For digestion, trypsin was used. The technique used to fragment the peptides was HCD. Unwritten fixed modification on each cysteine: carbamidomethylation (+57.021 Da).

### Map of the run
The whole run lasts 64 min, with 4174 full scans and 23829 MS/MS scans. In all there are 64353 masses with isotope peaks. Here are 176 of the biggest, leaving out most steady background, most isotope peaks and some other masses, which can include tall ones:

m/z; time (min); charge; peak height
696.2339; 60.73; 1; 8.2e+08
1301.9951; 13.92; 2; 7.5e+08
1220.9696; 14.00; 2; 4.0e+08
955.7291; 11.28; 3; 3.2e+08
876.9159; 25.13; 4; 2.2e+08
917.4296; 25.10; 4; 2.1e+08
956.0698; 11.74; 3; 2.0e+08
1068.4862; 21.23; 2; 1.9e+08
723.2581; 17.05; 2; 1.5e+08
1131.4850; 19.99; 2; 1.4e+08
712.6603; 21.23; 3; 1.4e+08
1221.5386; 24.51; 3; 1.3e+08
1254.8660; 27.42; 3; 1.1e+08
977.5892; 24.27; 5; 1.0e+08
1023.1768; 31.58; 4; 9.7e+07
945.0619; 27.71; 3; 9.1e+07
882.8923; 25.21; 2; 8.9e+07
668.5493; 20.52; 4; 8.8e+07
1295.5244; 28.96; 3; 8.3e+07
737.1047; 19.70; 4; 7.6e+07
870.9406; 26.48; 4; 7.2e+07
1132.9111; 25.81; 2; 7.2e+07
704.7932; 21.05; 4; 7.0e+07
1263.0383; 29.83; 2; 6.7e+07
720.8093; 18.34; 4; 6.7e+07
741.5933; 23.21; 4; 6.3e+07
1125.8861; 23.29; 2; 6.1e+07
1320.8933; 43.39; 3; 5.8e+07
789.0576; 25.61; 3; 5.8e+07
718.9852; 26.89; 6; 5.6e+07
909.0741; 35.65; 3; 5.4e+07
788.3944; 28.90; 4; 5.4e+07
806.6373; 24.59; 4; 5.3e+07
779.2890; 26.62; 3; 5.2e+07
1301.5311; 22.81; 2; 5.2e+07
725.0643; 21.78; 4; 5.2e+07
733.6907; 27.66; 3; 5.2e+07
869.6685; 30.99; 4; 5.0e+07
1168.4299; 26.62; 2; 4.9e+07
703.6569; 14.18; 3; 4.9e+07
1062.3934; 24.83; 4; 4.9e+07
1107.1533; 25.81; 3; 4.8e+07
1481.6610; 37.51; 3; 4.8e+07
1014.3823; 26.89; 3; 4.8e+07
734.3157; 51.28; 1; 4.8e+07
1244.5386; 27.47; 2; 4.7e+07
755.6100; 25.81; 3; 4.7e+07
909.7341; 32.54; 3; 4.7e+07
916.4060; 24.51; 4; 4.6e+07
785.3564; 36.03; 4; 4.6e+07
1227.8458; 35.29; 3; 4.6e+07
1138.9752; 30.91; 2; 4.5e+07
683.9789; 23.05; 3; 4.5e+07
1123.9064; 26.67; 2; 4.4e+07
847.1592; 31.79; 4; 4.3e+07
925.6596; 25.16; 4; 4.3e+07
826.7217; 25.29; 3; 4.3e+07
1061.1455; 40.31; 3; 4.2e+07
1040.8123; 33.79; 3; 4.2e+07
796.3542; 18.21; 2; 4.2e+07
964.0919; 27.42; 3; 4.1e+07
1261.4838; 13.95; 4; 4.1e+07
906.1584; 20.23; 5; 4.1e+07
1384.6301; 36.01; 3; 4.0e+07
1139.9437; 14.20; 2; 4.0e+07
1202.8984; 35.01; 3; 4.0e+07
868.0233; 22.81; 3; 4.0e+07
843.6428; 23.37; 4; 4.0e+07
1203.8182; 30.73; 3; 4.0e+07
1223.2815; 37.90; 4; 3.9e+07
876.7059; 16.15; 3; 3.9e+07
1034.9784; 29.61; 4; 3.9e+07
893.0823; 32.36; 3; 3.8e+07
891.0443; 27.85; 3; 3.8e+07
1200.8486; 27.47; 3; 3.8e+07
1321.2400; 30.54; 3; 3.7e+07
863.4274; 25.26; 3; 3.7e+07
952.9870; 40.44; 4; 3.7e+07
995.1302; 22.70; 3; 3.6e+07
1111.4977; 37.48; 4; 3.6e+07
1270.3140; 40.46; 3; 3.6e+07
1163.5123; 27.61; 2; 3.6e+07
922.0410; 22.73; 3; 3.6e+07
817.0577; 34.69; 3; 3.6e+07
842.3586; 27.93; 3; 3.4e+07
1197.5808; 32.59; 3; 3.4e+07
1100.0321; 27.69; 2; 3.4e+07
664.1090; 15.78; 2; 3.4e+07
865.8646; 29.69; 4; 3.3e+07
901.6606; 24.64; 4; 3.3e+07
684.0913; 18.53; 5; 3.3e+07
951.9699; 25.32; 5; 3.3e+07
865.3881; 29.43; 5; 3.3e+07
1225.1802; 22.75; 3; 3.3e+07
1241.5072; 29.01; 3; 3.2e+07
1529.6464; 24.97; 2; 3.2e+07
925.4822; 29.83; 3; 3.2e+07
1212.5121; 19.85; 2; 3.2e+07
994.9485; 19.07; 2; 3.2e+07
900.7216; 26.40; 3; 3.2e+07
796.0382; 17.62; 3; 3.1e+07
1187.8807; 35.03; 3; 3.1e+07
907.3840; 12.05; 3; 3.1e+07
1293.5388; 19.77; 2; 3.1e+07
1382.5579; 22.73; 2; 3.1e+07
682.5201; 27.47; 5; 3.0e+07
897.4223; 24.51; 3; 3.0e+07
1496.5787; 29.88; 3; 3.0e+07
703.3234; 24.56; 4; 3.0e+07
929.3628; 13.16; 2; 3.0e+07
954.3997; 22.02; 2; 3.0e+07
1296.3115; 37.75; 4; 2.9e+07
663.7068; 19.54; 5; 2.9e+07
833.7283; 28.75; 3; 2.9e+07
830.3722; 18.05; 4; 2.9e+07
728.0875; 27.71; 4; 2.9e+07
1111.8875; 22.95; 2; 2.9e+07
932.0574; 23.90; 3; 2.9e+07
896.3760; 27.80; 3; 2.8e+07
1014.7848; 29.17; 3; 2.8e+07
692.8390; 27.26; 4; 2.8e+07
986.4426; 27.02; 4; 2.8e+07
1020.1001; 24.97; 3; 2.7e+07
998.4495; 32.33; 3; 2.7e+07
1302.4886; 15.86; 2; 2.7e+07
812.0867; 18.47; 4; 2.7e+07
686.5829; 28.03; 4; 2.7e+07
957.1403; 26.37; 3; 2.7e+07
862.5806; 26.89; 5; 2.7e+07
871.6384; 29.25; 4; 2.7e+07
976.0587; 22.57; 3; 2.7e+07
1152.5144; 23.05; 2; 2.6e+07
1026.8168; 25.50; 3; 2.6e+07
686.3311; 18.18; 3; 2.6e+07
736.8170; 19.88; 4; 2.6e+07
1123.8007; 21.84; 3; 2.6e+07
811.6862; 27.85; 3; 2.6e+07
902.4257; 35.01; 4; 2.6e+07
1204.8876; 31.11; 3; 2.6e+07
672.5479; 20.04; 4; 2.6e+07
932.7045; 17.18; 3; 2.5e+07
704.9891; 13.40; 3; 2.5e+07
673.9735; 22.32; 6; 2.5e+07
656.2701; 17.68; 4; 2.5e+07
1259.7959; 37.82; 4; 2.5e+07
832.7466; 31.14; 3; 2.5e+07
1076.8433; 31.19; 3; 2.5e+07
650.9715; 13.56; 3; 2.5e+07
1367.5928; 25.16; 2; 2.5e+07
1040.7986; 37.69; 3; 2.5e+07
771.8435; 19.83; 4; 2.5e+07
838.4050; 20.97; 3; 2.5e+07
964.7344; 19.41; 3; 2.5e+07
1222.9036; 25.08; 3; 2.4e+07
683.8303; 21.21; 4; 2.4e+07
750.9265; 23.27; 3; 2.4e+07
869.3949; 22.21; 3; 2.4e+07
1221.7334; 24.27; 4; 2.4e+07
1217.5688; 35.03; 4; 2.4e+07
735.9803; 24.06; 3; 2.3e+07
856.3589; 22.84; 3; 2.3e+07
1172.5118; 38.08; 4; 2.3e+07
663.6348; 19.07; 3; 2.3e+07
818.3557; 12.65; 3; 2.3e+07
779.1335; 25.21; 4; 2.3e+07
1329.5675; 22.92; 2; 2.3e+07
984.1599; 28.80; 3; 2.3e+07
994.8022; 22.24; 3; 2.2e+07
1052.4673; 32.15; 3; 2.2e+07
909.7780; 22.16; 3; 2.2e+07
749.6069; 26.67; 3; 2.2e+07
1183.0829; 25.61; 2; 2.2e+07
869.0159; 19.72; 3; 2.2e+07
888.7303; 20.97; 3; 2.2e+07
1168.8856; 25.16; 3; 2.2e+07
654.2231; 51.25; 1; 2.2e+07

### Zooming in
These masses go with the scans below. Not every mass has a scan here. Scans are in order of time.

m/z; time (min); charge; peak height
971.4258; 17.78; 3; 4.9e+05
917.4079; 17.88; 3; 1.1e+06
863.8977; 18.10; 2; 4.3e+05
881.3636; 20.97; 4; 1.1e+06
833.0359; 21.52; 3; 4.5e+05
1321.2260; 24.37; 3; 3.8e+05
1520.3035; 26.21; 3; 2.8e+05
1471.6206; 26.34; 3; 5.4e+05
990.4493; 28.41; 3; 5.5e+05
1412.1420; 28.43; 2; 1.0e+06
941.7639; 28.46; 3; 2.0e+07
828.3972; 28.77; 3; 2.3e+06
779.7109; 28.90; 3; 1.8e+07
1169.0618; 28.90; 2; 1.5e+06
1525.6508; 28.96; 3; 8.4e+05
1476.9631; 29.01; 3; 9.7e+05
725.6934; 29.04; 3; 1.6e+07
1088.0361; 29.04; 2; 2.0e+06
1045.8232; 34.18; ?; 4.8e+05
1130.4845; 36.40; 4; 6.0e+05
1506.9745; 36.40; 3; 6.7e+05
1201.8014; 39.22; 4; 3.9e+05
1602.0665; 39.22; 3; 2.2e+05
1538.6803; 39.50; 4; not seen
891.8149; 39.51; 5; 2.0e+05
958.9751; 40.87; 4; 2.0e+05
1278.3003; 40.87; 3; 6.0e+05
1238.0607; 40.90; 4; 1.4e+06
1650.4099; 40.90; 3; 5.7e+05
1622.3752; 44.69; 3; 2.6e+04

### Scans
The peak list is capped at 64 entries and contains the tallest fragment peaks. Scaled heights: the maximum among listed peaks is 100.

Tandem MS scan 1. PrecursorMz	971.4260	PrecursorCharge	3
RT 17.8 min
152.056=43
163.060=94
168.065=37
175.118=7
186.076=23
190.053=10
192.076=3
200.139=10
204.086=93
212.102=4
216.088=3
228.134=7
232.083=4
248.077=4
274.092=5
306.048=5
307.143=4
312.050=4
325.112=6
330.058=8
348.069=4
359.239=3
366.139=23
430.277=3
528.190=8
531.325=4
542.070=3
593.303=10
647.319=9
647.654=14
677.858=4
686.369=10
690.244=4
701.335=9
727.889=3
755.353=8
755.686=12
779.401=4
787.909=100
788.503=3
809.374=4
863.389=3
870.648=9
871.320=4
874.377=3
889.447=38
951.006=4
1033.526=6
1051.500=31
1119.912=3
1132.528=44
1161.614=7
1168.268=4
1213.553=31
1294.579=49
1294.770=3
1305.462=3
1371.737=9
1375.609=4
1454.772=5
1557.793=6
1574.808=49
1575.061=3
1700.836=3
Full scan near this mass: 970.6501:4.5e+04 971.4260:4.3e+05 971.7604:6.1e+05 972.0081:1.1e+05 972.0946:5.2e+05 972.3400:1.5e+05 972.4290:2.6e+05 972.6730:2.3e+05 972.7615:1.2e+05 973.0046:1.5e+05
Peptide: NLADKGN[Glycan:HexNAc2Hex7]QTAAIR (prob. 90%)
Ion assignments: 175.118 [y1] | 359.239 [y3] | 430.277 [y4] | 531.325 [y5] | 228.134 [b2] | 200.139 [a2] | 168.065 [oxonium HexNAc-2H2O] | 186.076 [oxonium HexNAc-H2O] | 204.086 [oxonium HexNAc] | 366.139 [oxonium HexHexNAc] | 528.190 [oxonium Hex2HexNAc] | 593.303 [Y2(3+)] | 647.319 [Y3(3+)] | 686.369 [Y0(2+)] | 701.335 [Y4(3+)] | 755.353 [Y5(3+)] | 787.909 [Y1(2+)] | 889.447 [Y2(2+)] | 1051.500 [Y4(2+)] | 1132.528 [Y5(2+)] | 1371.737 [Y0] | 1574.808 [Y1] | 647.654 [Y3(3+) 13C] | 755.686 [Y5(3+) 13C]

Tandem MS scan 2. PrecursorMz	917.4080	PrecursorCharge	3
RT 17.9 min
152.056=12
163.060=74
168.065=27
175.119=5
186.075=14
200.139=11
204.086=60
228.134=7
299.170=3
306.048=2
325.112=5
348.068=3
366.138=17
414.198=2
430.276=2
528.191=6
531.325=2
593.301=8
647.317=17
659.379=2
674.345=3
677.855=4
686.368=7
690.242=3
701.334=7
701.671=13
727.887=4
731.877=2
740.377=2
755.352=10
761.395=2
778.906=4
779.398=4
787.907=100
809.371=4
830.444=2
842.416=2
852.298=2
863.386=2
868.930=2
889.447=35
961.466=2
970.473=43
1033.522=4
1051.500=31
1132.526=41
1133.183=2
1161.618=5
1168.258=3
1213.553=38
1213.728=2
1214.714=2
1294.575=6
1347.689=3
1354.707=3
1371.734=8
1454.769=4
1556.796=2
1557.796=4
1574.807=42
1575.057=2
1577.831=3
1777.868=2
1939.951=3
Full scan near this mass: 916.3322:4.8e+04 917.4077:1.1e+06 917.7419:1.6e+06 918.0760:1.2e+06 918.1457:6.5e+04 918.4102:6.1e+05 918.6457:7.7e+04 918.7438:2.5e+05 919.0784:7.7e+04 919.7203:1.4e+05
Peptide: NLADKGN[Glycan:HexNAc2Hex6]QTAAIR (prob. 90%)
Ion assignments: 175.119 [y1] | 430.276 [y4] | 531.325 [y5] | 659.379 [y6] | 830.444 [y8] | 228.134 [b2] | 299.170 [b3] | 414.198 [b4] | 200.139 [a2] | 168.065 [oxonium HexNAc-2H2O] | 186.075 [oxonium HexNAc-H2O] | 204.086 [oxonium HexNAc] | 366.138 [oxonium HexHexNAc] | 528.191 [oxonium Hex2HexNAc] | 593.301 [Y2(3+)] | 647.317 [Y3(3+)] | 686.368 [Y0(2+)] | 701.334 [Y4(3+)] | 755.352 [Y5(3+)] | 787.907 [Y1(2+)] | 889.447 [Y2(2+)] | 970.473 [Y3(2+)] | 1051.500 [Y4(2+)] | 1132.526 [Y5(2+)] | 1371.734 [Y0] | 1574.807 [Y1] | 1939.951 [Y3] | 701.671 [Y4(3+) 13C]

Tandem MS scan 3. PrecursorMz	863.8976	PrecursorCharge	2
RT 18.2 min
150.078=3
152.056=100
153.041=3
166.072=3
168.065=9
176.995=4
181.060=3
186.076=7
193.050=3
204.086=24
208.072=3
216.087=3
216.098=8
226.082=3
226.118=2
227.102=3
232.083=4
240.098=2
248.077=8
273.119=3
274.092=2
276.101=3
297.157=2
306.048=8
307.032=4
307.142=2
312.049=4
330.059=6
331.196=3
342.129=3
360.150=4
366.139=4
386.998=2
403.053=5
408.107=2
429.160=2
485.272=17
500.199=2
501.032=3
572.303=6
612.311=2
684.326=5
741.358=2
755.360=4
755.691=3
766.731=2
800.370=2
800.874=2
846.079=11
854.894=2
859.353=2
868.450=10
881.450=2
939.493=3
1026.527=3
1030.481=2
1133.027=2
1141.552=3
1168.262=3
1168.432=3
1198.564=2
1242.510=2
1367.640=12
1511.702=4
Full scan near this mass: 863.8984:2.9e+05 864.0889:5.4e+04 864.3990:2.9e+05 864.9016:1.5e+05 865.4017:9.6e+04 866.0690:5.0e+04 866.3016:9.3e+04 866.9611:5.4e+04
Peptide: SQGSPEDSAPQASPGPSK (prob. 99%)
Ion assignments: 331.196 [y3] | 485.272 [y5] | 572.303 [y6] | 868.450 [y9] | 939.493 [y10] | 1026.527 [y11] | 1141.552 [y12] | 1367.640 [y14] | 684.326 [y14(2+)] | 1511.702 [y16] | 216.098 [b2] | 273.119 [b3] | 360.150 [b4] | 859.353 [b9] | 1242.510 [b13] | 854.894 [prec-H2O(2+)] | 297.157 [int APQ] | 342.129 [int PED] | 429.160 [int SPED] | 500.199 [int PEDSA]

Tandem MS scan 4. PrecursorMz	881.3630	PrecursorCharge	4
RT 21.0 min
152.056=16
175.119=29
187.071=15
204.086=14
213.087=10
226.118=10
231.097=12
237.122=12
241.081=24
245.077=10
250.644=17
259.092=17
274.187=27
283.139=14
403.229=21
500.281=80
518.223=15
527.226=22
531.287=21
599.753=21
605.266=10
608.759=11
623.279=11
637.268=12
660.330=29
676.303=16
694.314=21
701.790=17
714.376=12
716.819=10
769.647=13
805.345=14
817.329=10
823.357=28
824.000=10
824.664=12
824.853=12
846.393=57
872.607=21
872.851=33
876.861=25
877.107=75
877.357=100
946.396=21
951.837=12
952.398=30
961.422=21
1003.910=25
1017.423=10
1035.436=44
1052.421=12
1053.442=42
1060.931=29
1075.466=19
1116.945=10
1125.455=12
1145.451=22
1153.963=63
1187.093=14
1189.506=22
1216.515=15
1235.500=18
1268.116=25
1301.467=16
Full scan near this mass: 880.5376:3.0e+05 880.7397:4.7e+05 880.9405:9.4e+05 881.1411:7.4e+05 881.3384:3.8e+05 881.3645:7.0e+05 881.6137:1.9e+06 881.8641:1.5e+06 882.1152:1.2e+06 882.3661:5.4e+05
Peptide: ELEHNAEETYGENDENTDDKNNDGEEQEVR (prob. 98%)
Ion assignments: 175.119 [y1] | 274.187 [y2] | 403.229 [y3] | 531.287 [y4] | 660.330 [y5] | 846.393 [y7] | 961.422 [y8] | 1075.466 [y9] | 1189.506 [y10] | 716.819 [y12(2+)] | 824.853 [y14(2+)] | 946.396 [y16(2+)] | 1003.910 [y17(2+)] | 1060.931 [y18(2+)] | 1125.455 [y19(2+)] | 1153.963 [y20(2+)] | 769.647 [y20(3+)] | 1235.500 [y21(2+)] | 824.000 [y21(3+)] | 623.279 [b5] | 694.314 [b6] | 823.357 [b7] | 952.398 [b8] | 1053.442 [b9] | 527.226 [b9(2+)] | 1216.515 [b10] | 608.759 [b10(2+)] | 637.268 [b11(2+)] | 701.790 [b12(2+)] | 1052.421 [y18-NH3(2+)] | 1116.945 [y19-NH3(2+)] | 1145.451 [y20-NH3(2+)] | 605.266 [b5-H2O] | 676.303 [b6-H2O] | 805.345 [b7-H2O] | 1035.436 [b9-H2O] | 518.223 [b9-H2O(2+)] | 599.753 [b10-H2O(2+)] | 876.861 [prec-H2O(4+)] | 877.107 [prec-NH3(4+)] | 187.071 [int GE] | 213.087 [int ET-H2O] | 231.097 [int ET] | 241.081 [int EE-H2O] | 245.077 [int DE] | 259.092 [int EE] | 877.357 [prec-NH3(4+) 13C]

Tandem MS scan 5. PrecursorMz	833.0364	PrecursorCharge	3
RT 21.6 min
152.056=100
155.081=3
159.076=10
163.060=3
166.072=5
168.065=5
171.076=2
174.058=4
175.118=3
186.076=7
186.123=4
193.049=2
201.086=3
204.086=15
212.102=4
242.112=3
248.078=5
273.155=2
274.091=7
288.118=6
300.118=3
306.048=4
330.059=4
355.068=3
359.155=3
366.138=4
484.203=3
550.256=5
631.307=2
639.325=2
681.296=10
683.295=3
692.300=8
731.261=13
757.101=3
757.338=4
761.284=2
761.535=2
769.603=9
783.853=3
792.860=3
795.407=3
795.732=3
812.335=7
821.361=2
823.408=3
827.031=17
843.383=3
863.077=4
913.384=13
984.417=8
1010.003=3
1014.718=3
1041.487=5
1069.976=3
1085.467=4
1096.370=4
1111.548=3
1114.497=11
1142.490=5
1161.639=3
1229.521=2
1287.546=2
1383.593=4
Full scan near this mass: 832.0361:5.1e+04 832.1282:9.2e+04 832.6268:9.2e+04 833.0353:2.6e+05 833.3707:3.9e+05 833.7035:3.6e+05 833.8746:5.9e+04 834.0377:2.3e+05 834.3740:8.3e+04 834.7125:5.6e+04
Peptide: SAEASGKPSPSDPGSGTATMMNSSSR (prob. 99%)
Ion assignments: 175.118 [y1] | 550.256 [y5] | 681.296 [y6] | 812.335 [y7] | 913.384 [y8] | 984.417 [y9] | 1085.467 [y10] | 1142.490 [y11] | 1229.521 [y12] | 1383.593 [y14] | 692.300 [y14(2+)] | 1069.976 [y22(2+)] | 159.076 [b2] | 288.118 [b3] | 359.155 [b4] | 631.307 [b7] | 1114.497 [b12] | 757.338 [b17(2+)] | 792.860 [b18(2+)] | 843.383 [b19(2+)] | 484.203 [y9-NH3(2+)] | 683.295 [y14-H2O(2+)] | 783.853 [b18-H2O(2+)] | 827.031 [prec-H2O(3+)] | 242.112 [int PGS] | 273.155 [int SGK] | 300.118 [int PSD]

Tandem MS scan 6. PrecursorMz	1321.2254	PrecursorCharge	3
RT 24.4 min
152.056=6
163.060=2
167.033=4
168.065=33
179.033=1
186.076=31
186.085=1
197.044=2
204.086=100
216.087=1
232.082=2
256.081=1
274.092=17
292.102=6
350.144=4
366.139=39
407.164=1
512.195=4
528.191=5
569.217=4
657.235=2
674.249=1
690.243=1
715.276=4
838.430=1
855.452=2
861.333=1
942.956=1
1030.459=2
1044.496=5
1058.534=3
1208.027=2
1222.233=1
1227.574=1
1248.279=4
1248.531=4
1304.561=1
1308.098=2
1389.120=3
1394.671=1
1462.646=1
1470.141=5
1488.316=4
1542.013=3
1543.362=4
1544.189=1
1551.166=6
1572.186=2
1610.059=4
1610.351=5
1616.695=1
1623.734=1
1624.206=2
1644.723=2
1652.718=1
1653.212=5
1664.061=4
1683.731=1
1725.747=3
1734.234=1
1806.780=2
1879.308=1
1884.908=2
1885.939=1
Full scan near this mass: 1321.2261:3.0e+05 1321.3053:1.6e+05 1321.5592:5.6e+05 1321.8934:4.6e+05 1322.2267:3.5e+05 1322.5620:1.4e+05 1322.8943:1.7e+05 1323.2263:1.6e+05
Peptide: no peptide assigned

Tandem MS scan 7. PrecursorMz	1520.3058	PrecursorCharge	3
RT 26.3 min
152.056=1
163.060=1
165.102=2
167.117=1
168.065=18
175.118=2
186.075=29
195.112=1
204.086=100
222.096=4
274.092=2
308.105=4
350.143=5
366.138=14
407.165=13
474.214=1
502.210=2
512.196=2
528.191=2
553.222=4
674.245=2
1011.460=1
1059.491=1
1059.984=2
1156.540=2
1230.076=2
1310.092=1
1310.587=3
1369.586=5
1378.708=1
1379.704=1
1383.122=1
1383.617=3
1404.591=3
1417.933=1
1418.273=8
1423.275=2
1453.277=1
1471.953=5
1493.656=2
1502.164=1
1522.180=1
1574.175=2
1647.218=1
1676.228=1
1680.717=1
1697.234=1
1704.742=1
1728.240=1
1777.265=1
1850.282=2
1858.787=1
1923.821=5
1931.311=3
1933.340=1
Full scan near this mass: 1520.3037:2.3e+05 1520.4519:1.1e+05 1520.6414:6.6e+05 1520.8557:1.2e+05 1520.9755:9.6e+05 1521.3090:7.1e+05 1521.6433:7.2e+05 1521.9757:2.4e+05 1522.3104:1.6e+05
Peptide: unassigned

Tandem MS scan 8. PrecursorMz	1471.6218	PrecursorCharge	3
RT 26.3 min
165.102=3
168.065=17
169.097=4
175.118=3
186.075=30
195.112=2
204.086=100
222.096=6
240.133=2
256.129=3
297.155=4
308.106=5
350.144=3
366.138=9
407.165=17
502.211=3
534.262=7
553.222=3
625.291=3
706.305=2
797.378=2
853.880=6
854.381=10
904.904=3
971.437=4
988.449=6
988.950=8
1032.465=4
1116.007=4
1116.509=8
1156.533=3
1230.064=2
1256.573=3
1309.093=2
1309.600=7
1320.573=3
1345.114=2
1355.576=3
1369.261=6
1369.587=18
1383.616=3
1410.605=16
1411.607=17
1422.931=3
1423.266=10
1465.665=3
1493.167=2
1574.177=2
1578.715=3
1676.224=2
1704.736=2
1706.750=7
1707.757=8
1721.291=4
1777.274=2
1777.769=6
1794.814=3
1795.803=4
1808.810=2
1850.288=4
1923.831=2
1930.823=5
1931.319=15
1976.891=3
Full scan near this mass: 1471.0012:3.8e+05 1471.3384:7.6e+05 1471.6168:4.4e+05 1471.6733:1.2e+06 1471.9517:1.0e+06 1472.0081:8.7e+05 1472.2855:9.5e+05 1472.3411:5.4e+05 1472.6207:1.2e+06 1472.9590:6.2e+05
Peptide: no reliable match

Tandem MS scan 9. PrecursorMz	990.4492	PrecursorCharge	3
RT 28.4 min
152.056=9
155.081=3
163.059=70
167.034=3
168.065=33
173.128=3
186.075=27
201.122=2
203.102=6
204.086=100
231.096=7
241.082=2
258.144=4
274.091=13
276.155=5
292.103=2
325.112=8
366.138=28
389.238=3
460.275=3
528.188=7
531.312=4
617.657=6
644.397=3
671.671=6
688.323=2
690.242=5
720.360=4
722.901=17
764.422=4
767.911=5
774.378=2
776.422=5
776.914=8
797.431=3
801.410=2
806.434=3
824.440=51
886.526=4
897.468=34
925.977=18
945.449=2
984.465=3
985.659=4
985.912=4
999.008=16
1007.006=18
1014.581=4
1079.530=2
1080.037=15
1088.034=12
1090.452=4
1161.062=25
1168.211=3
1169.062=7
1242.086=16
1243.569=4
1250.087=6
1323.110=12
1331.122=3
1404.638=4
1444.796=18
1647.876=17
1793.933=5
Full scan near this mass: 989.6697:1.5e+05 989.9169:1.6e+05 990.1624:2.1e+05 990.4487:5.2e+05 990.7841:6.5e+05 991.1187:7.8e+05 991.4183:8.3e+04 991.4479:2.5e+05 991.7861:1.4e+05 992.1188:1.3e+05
Peptide: NSTKQEILAALEK carrying about 1525 Da of N-glycan of unsettled composition (prob. 90%)
Ion assignments: 276.155 [y2] | 389.238 [y3] | 460.275 [y4] | 531.312 [y5] | 644.397 [y6] | 886.526 [y8] | 1014.581 [y9] | 688.323 [b6] | 801.410 [b7] | 258.144 [y2-H2O] | 897.468 [b8-NH3] | 168.065 [oxonium HexNAc-2H2O] | 186.075 [oxonium HexNAc-H2O] | 204.086 [oxonium HexNAc] | 366.138 [oxonium HexHexNAc] | 528.188 [oxonium Hex2HexNAc] | 617.657 [Y2(3+)] | 671.671 [Y3(3+)] | 722.901 [Y0(2+)] | 824.440 [Y1(2+)] | 925.977 [Y2(2+)] | 999.008 [Y2+Fuc(2+)] | 1007.006 [Y3(2+)] | 1088.034 [Y4(2+)] | 1169.062 [Y5(2+)] | 1444.796 [Y0] | 1647.876 [Y1] | 1793.933 [Y1+Fuc]

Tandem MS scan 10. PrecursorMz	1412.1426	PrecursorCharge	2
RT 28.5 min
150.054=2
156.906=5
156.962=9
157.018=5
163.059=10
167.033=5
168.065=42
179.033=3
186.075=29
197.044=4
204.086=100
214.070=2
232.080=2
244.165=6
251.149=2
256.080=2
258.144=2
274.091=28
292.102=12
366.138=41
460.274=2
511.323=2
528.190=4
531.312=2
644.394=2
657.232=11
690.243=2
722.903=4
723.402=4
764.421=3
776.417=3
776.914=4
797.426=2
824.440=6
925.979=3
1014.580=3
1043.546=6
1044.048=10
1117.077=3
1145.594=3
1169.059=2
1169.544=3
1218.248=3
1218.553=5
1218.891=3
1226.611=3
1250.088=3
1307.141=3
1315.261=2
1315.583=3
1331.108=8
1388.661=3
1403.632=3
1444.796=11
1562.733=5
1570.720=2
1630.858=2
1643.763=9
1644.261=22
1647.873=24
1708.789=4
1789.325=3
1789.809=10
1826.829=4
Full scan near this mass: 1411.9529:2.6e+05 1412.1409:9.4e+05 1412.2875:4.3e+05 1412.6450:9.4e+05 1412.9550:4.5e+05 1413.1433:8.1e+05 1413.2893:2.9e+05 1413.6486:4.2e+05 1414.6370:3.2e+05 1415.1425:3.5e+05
Peptide: NSTKQEILAALEK plus an N-glycan near 1378 Da; its composition is open (prob. 90%)
Ion assignments: 460.274 [y4] | 531.312 [y5] | 644.394 [y6] | 1014.580 [y9] | 258.144 [y2-H2O] | 168.065 [oxonium HexNAc-2H2O] | 186.075 [oxonium HexNAc-H2O] | 204.086 [oxonium HexNAc] | 366.138 [oxonium HexHexNAc] | 528.190 [oxonium Hex2HexNAc] | 722.903 [Y0(2+)] | 824.440 [Y1(2+)] | 925.979 [Y2(2+)] | 1169.059 [Y5(2+)] | 1444.796 [Y0] | 1647.873 [Y1] | 723.402 [Y0(2+) 13C]

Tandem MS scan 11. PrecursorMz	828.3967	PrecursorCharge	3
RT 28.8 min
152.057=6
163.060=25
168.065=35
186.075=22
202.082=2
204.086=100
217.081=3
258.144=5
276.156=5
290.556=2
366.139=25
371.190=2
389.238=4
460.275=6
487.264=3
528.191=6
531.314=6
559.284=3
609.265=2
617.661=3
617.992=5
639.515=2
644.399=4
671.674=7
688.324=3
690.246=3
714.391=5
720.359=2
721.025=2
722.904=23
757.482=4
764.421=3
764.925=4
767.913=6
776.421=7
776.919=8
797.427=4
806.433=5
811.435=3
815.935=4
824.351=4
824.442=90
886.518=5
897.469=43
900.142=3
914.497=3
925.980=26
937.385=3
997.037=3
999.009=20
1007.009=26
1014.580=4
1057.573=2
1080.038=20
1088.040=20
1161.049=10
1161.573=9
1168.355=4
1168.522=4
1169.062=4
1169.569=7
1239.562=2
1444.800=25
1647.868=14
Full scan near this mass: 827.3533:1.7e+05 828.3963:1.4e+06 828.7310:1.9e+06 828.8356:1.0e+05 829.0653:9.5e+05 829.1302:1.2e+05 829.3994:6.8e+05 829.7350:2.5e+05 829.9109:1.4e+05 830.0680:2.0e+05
Peptide: N[Glycan:HexNAc2Hex3Fuc1]STKQEILAALEK (prob. 90%)
Ion assignments: 276.156 [y2] | 389.238 [y3] | 460.275 [y4] | 531.314 [y5] | 644.399 [y6] | 757.482 [y7] | 886.518 [y8] | 1014.580 [y9] | 202.082 [b2] | 559.284 [b5] | 688.324 [b6] | 914.497 [b8] | 258.144 [y2-H2O] | 897.469 [b8-NH3] | 168.065 [oxonium HexNAc-2H2O] | 186.075 [oxonium HexNAc-H2O] | 204.086 [oxonium HexNAc] | 366.139 [oxonium HexHexNAc] | 528.191 [oxonium Hex2HexNAc] | 617.661 [Y2(3+)] | 671.674 [Y3(3+)] | 722.904 [Y0(2+)] | 824.442 [Y1(2+)] | 925.980 [Y2(2+)] | 999.009 [Y2+Fuc(2+)] | 1007.009 [Y3(2+)] | 1088.040 [Y4(2+)] | 1169.062 [Y5(2+)] | 1444.800 [Y0] | 1647.868 [Y1] | 371.190 [int QEI] | 617.992 [Y2(3+) 13C] | 1169.569 [Y5(2+) 13C]

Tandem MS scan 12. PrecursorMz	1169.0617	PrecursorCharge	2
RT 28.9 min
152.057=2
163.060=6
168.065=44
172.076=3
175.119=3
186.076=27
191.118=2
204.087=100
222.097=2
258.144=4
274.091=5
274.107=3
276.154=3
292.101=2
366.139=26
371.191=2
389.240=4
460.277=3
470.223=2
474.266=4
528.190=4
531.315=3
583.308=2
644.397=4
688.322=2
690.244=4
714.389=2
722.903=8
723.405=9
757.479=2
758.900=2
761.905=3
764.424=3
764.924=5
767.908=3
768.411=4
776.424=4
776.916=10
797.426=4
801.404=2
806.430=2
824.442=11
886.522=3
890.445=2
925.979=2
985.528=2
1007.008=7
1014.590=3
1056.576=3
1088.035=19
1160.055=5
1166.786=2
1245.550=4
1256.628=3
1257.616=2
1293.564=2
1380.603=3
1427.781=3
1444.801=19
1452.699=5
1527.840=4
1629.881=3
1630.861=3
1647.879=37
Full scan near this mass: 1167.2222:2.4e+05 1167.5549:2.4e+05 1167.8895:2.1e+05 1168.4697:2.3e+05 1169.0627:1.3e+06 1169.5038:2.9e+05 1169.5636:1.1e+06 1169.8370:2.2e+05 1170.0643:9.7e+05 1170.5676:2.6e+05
Peptide: N[Glycan:HexNAc2Hex3]STKQEILAALEK (prob. 90%)
Ion assignments: 276.154 [y2] | 389.240 [y3] | 460.277 [y4] | 531.315 [y5] | 644.397 [y6] | 757.479 [y7] | 886.522 [y8] | 1014.590 [y9] | 688.322 [b6] | 801.404 [b7] | 985.528 [b9] | 1056.576 [b10] | 258.144 [y2-H2O] | 168.065 [oxonium HexNAc-2H2O] | 186.076 [oxonium HexNAc-H2O] | 204.087 [oxonium HexNAc] | 366.139 [oxonium HexHexNAc] | 528.190 [oxonium Hex2HexNAc] | 722.903 [Y0(2+)] | 824.442 [Y1(2+)] | 925.979 [Y2(2+)] | 1007.008 [Y3(2+)] | 1088.035 [Y4(2+)] | 1444.801 [Y0] | 1647.879 [Y1] | 371.191 [int QEI] | 723.405 [Y0(2+) 13C]

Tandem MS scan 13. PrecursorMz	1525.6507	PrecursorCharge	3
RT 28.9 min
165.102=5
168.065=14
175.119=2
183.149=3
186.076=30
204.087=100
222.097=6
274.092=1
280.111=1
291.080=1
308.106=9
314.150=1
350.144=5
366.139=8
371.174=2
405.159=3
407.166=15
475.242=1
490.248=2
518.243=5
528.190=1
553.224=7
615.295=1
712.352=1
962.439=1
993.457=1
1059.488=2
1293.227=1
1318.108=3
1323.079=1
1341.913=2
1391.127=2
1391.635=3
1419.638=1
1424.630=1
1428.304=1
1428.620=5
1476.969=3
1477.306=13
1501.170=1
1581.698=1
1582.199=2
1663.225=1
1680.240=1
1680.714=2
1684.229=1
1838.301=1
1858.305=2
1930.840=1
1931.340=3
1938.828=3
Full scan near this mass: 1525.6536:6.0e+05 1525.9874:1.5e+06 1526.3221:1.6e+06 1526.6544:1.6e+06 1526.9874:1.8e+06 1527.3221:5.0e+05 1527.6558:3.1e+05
Peptide: no reliable match

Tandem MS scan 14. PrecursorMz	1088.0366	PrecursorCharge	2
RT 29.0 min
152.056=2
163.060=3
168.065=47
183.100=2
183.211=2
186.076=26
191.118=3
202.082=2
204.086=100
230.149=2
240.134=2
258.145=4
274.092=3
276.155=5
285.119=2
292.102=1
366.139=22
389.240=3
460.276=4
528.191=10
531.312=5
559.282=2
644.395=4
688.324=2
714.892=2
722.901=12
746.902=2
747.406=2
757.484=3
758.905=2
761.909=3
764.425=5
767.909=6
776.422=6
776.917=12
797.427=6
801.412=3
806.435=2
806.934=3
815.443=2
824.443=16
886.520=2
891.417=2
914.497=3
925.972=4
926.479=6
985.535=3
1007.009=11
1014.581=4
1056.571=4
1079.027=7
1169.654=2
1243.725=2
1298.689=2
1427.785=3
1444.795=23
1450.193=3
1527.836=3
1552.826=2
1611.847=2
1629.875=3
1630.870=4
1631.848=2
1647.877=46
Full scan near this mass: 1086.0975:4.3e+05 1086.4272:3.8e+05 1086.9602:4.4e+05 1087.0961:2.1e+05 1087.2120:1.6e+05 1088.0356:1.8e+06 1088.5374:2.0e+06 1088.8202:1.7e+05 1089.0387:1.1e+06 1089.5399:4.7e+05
Peptide: N[Glycan:HexNAc2Hex2]STKQEILAALEK (prob. 90%)
Ion assignments: 276.155 [y2] | 389.240 [y3] | 460.276 [y4] | 531.312 [y5] | 644.395 [y6] | 757.484 [y7] | 886.520 [y8] | 1014.581 [y9] | 1243.725 [y11] | 202.082 [b2] | 559.282 [b5] | 688.324 [b6] | 801.412 [b7] | 914.497 [b8] | 985.535 [b9] | 1056.571 [b10] | 1169.654 [b11] | 1298.689 [b12] | 258.145 [y2-H2O] | 285.119 [b3-H2O] | 168.065 [oxonium HexNAc-2H2O] | 186.076 [oxonium HexNAc-H2O] | 204.086 [oxonium HexNAc] | 366.139 [oxonium HexHexNAc] | 528.191 [oxonium Hex2HexNAc] | 722.901 [Y0(2+)] | 824.443 [Y1(2+)] | 925.972 [Y2(2+)] | 1007.009 [Y3(2+)] | 1444.795 [Y0] | 1647.877 [Y1] | 230.149 [int TK] | 926.479 [Y2(2+) 13C]

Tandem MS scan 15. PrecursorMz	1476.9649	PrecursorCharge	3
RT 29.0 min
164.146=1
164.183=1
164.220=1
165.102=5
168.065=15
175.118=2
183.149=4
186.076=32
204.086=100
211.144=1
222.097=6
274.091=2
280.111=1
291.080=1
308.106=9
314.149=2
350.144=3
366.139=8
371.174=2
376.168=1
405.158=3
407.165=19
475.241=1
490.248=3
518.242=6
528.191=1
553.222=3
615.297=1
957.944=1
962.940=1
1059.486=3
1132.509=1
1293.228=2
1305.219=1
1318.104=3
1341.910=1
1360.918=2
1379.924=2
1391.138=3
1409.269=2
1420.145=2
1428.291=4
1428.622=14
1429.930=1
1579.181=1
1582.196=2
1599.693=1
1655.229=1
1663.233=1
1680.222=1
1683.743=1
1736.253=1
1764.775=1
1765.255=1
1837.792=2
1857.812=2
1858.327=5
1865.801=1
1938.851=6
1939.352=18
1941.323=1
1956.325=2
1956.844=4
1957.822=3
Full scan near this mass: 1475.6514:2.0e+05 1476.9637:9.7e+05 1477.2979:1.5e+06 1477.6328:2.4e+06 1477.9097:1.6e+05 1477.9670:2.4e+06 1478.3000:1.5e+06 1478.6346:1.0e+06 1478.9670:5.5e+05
Peptide: no reliable match

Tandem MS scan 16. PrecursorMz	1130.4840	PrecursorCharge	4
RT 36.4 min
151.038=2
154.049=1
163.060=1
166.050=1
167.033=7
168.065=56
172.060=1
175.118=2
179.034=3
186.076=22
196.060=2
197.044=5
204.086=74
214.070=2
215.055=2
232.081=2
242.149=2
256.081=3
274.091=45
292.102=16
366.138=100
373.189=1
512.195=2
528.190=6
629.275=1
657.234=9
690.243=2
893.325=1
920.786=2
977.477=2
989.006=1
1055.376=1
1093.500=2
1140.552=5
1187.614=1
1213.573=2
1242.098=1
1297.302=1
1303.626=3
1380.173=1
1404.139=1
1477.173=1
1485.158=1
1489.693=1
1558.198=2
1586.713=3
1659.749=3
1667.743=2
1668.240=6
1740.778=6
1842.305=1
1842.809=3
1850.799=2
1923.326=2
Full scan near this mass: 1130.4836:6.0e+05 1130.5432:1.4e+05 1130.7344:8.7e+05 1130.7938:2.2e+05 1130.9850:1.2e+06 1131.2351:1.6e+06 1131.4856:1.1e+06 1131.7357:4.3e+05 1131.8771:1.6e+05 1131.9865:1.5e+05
Peptide: IQMLSFAGEPLPQNSSMAR carrying about 2442 Da of N-glycan of unsettled composition (prob. 90%)
Ion assignments: 175.118 [y1] | 242.149 [b2] | 373.189 [b3] | 977.477 [b9] | 1187.614 [b11] | 168.065 [oxonium HexNAc-2H2O] | 186.076 [oxonium HexNAc-H2O] | 204.086 [oxonium HexNAc] | 366.138 [oxonium HexHexNAc] | 512.195 [oxonium HexHexNAcFuc] | 528.190 [oxonium Hex2HexNAc] | 1140.552 [Y1(2+)] | 1213.573 [Y1+Fuc(2+)] | 1242.098 [Y2(2+)] | 1404.139 [Y4(2+)] | 1485.158 [Y5(2+)]

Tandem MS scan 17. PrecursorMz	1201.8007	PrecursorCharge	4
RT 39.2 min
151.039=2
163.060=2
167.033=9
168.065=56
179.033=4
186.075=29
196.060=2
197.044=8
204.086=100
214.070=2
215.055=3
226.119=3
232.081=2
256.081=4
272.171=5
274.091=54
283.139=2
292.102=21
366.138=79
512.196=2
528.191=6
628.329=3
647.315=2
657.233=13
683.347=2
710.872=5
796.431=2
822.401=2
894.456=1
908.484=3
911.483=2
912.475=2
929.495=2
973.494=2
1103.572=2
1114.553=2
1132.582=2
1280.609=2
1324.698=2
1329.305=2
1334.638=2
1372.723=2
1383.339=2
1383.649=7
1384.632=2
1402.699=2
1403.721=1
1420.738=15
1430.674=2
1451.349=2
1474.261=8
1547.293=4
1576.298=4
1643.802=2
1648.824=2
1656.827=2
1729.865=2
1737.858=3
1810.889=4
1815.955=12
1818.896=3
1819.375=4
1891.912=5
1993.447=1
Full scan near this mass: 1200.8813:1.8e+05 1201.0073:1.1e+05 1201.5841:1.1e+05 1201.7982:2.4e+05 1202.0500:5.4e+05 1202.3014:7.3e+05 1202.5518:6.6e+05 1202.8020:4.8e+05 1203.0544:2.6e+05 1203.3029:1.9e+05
Peptide: IADTN[Glycan:HexNAc4Hex5Fuc1NeuAc1]ITSIPQGLPPSLTELHLDGNK (prob. 90%)
Ion assignments: 683.347 [y6] | 796.431 [y7] | 1420.738 [y13] | 710.872 [y13(2+)] | 1815.955 [y17] | 908.484 [y17(2+)] | 628.329 [b6] | 929.495 [b9] | 1324.698 [b13] | 1403.721 [y13-NH3] | 911.483 [b9-H2O] | 912.475 [b9-NH3] | 168.065 [oxonium HexNAc-2H2O] | 186.075 [oxonium HexNAc-H2O] | 204.086 [oxonium HexNAc] | 274.091 [oxonium NeuAc-H2O] | 292.102 [oxonium NeuAc] | 366.138 [oxonium HexHexNAc] | 512.196 [oxonium HexHexNAcFuc] | 528.191 [oxonium Hex2HexNAc] | 657.233 [oxonium HexHexNAcNeuAc] | 1372.723 [Y0(2+)] | 1474.261 [Y1(2+)] | 1547.293 [Y1+Fuc(2+)] | 1648.824 [Y2+Fuc(2+)] | 1656.827 [Y3(2+)] | 1737.858 [Y4(2+)] | 1818.896 [Y5(2+)] | 226.119 [int PQ] | 283.139 [int PQG]

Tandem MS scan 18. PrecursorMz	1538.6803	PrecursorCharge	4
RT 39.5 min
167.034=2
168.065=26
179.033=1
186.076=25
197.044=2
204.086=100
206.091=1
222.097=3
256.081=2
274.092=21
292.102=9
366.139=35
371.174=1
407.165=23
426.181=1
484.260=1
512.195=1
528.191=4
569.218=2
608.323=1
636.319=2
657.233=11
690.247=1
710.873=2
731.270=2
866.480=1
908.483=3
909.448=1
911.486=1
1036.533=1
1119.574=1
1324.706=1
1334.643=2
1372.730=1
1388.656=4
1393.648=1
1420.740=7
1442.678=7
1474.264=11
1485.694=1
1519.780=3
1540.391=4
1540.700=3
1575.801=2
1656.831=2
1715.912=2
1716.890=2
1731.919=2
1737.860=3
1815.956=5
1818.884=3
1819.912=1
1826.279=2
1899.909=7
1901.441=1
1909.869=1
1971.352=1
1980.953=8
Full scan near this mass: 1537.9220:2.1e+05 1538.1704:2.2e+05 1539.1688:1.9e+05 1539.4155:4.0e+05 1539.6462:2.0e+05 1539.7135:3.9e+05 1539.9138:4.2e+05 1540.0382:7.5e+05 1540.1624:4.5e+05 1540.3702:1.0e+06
Peptide: none found

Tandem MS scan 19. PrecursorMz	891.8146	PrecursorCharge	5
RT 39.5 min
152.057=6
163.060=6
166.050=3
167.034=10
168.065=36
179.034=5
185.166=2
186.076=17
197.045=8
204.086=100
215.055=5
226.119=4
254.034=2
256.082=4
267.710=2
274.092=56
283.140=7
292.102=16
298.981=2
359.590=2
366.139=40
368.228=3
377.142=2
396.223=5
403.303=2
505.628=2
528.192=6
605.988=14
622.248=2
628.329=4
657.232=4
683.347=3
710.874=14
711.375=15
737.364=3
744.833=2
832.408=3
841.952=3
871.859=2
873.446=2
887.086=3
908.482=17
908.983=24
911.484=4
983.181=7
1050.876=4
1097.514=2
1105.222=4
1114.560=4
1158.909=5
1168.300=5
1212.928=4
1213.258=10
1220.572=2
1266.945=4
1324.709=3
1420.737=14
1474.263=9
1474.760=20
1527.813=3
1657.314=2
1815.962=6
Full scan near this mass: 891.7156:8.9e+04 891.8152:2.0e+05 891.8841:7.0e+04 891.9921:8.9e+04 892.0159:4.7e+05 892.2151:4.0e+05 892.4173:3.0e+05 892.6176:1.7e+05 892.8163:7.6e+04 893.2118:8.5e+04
Peptide: no confident match

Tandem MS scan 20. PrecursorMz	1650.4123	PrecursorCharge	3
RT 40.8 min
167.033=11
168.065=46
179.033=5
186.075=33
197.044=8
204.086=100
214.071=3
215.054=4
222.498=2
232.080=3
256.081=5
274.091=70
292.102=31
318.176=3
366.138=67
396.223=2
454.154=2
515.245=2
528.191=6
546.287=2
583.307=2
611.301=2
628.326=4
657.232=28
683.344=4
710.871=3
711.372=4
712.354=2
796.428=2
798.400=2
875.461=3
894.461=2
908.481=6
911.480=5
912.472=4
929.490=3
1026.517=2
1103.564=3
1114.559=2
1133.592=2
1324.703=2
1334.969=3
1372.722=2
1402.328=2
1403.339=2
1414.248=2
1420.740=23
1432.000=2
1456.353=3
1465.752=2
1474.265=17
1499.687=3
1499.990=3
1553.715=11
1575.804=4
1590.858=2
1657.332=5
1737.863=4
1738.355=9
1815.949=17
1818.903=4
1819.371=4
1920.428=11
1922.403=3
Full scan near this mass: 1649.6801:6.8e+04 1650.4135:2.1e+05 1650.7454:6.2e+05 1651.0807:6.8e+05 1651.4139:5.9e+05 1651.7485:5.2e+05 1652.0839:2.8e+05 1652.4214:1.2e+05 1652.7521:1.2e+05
Peptide: IADTN[Glycan:HexNAc4Hex5NeuAc2]ITSIPQGLPPSLTELHLDGNK (prob. 90%)
Ion assignments: 318.176 [y3] | 546.287 [y5] | 683.344 [y6] | 796.428 [y7] | 1026.517 [y9] | 1420.740 [y13] | 710.871 [y13(2+)] | 1815.949 [y17] | 908.481 [y17(2+)] | 515.245 [b5] | 628.326 [b6] | 929.490 [b9] | 1324.703 [b13] | 611.301 [b6-NH3] | 711.372 [b7-H2O] | 712.354 [b7-NH3] | 798.400 [b8-H2O] | 911.480 [b9-H2O] | 912.472 [b9-NH3] | 168.065 [oxonium HexNAc-2H2O] | 186.075 [oxonium HexNAc-H2O] | 204.086 [oxonium HexNAc] | 274.091 [oxonium NeuAc-H2O] | 292.102 [oxonium NeuAc] | 366.138 [oxonium HexHexNAc] | 528.191 [oxonium Hex2HexNAc] | 657.232 [oxonium HexHexNAcNeuAc] | 1372.722 [Y0(2+)] | 1474.265 [Y1(2+)] | 1575.804 [Y2(2+)] | 1737.863 [Y4(2+)] | 396.223 [int IPQG] | 1738.355 [Y4(2+) 13C]

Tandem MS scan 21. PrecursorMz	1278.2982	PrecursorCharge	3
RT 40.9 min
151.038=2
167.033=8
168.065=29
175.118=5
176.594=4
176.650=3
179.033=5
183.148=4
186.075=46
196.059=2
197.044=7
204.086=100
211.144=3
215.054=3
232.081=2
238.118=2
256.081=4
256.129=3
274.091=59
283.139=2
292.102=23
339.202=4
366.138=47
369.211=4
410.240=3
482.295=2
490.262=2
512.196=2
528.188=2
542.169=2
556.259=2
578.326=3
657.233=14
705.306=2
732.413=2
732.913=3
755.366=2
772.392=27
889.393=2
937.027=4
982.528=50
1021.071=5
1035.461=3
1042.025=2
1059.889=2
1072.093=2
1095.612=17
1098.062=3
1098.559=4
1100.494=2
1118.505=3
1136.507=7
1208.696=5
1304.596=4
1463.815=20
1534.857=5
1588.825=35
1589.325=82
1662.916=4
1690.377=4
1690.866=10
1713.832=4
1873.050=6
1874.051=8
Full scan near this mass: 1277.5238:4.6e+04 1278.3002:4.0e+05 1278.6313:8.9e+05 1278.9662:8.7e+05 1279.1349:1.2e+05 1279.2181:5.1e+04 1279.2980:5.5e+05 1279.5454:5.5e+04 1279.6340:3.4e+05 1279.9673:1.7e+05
Peptide: IEETTMTTQTPAPIQAPSAILPLPGQSVER, carrying O-linked sugar of composition HexNAc1Hex1NeuAc1 (+656.228 Da) at an undetermined site (prob. 90%)
Ion assignments: 175.118 [y1] | 490.262 [y4] | 772.392 [y7] | 982.528 [y9] | 1095.612 [y10] | 1208.696 [y11] | 1463.815 [y14] | 732.413 [y14(2+)] | 1534.857 [y15] | 1662.916 [y16] | 1873.050 [y18] | 937.027 [y18(2+)] | 1021.071 [y20(2+)] | 705.306 [b6] | 1035.461 [b9] | 1136.507 [b10] | 1304.596 [b12] | 1713.832 [b16] | 755.366 [y7-NH3] | 556.259 [b5-H2O] | 889.393 [b8-H2O] | 1118.505 [b10-H2O] | 168.065 [oxonium HexNAc-2H2O] | 186.075 [oxonium HexNAc-H2O] | 204.086 [oxonium HexNAc] | 274.091 [oxonium NeuAc-H2O] | 292.102 [oxonium NeuAc] | 366.138 [oxonium HexHexNAc] | 657.233 [oxonium HexHexNAcNeuAc] | 1588.825 [Y0(2+)] | 1690.377 [Y1(2+)] | 183.148 [int PI-CO] | 211.144 [int PI] | 238.118 [int APS-H2O] | 256.129 [int APS] | 283.139 [int PGQ] | 339.202 [int PIQ] | 369.211 [int PSAI] | 410.240 [int APIQ] | 482.295 [int PSAIL] | 578.326 [int PAPIQA] | 732.913 [y14(2+) 13C] | 1589.325 [Y0(2+) 13C] | 1690.866 [Y1(2+) 13C] | 1874.051 [y18 13C]

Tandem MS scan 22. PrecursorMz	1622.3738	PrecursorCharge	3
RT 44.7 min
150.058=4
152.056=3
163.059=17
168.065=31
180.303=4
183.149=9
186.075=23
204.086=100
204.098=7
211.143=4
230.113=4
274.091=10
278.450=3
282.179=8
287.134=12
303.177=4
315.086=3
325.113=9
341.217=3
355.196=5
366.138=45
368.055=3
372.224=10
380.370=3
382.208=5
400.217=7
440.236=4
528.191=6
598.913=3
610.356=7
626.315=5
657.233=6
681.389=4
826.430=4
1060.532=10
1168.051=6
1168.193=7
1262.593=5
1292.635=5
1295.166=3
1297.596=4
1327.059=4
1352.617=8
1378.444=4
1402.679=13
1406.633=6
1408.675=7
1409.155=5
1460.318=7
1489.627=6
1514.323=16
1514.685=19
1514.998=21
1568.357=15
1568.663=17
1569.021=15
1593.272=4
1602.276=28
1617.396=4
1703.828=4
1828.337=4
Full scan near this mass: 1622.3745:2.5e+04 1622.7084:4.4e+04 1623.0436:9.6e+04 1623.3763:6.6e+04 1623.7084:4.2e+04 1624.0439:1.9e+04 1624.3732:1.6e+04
Peptide: SAAGLPIAPCGAIANSLFN[Glycan:HexNAc2Hex9]DSFSLWHQR (prob. 90%)
Ion assignments: 303.177 [y2] | 440.236 [y3] | 626.315 [y4] | 826.430 [y6] | 1060.532 [y8] | 230.113 [b3] | 287.134 [b4] | 400.217 [b5] | 610.356 [b7] | 681.389 [b8] | 382.208 [b5-H2O] | 372.224 [a5] | 168.065 [oxonium HexNAc-2H2O] | 186.075 [oxonium HexNAc-H2O] | 204.086 [oxonium HexNAc] | 366.138 [oxonium HexHexNAc] | 528.191 [oxonium Hex2HexNAc] | 1602.276 [Y1(2+)] | 1703.828 [Y2(2+)] | 183.149 [int LP-CO] | 211.143 [int LP] | 282.179 [int PIA]

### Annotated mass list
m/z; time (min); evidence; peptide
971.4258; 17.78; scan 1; NLADKGN[Glycan:HexNAc2Hex7]QTAAIR
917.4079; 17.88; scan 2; NLADKGN[Glycan:HexNAc2Hex6]QTAAIR
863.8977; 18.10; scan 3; SQGSPEDSAPQASPGPSK
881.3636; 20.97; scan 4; ELEHNAEETYGENDENTDDKNNDGEEQEVR
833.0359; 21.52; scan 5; SAEASGKPSPSDPGSGTATMMNSSSR
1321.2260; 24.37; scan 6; not assigned
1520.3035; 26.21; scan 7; not assigned
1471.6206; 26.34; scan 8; not assigned
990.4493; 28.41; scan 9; NSTKQEILAALEK plus an N-glycan near 1525 Da; its composition is open
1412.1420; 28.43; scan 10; NSTKQEILAALEK carrying about 1378 Da of N-glycan of unsettled composition
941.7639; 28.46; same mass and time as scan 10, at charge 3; NSTKQEILAALEK with an N-glycan of about 1378 Da, composition not settled
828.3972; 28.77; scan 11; N[Glycan:HexNAc2Hex3Fuc1]STKQEILAALEK
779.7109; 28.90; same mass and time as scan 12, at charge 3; N[Glycan:HexNAc2Hex3]STKQEILAALEK
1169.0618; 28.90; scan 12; N[Glycan:HexNAc2Hex3]STKQEILAALEK
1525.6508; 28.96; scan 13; not assigned
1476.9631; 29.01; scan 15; not assigned
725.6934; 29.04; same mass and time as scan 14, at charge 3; N[Glycan:HexNAc2Hex2]STKQEILAALEK
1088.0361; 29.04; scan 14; N[Glycan:HexNAc2Hex2]STKQEILAALEK
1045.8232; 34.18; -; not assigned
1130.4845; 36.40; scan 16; IQMLSFAGEPLPQNSSMAR with an N-glycan of about 2442 Da, composition not settled
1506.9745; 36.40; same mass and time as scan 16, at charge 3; IQMLSFAGEPLPQNSSMAR carrying about 2442 Da of N-glycan of unsettled composition
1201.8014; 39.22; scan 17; IADTN[Glycan:HexNAc4Hex5Fuc1NeuAc1]ITSIPQGLPPSLTELHLDGNK
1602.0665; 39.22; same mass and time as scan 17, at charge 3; IADTN[Glycan:HexNAc4Hex5Fuc1NeuAc1]ITSIPQGLPPSLTELHLDGNK
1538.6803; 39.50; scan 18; not assigned
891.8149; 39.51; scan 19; not assigned
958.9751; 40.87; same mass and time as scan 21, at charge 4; IEETTMTTQTPAPIQAPSAILPLPGQSVER plus O-linked sugar of composition HexNAc1Hex1NeuAc1 (+656.228 Da), site not determined
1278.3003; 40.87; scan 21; IEETTMTTQTPAPIQAPSAILPLPGQSVER with O-linked sugar of composition HexNAc1Hex1NeuAc1 (+656.228 Da); the site is not settled
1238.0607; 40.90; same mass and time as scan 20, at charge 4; IADTN[Glycan:HexNAc4Hex5NeuAc2]ITSIPQGLPPSLTELHLDGNK
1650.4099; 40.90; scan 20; IADTN[Glycan:HexNAc4Hex5NeuAc2]ITSIPQGLPPSLTELHLDGNK
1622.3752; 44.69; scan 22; SAAGLPIAPCGAIANSLFN[Glycan:HexNAc2Hex9]DSFSLWHQR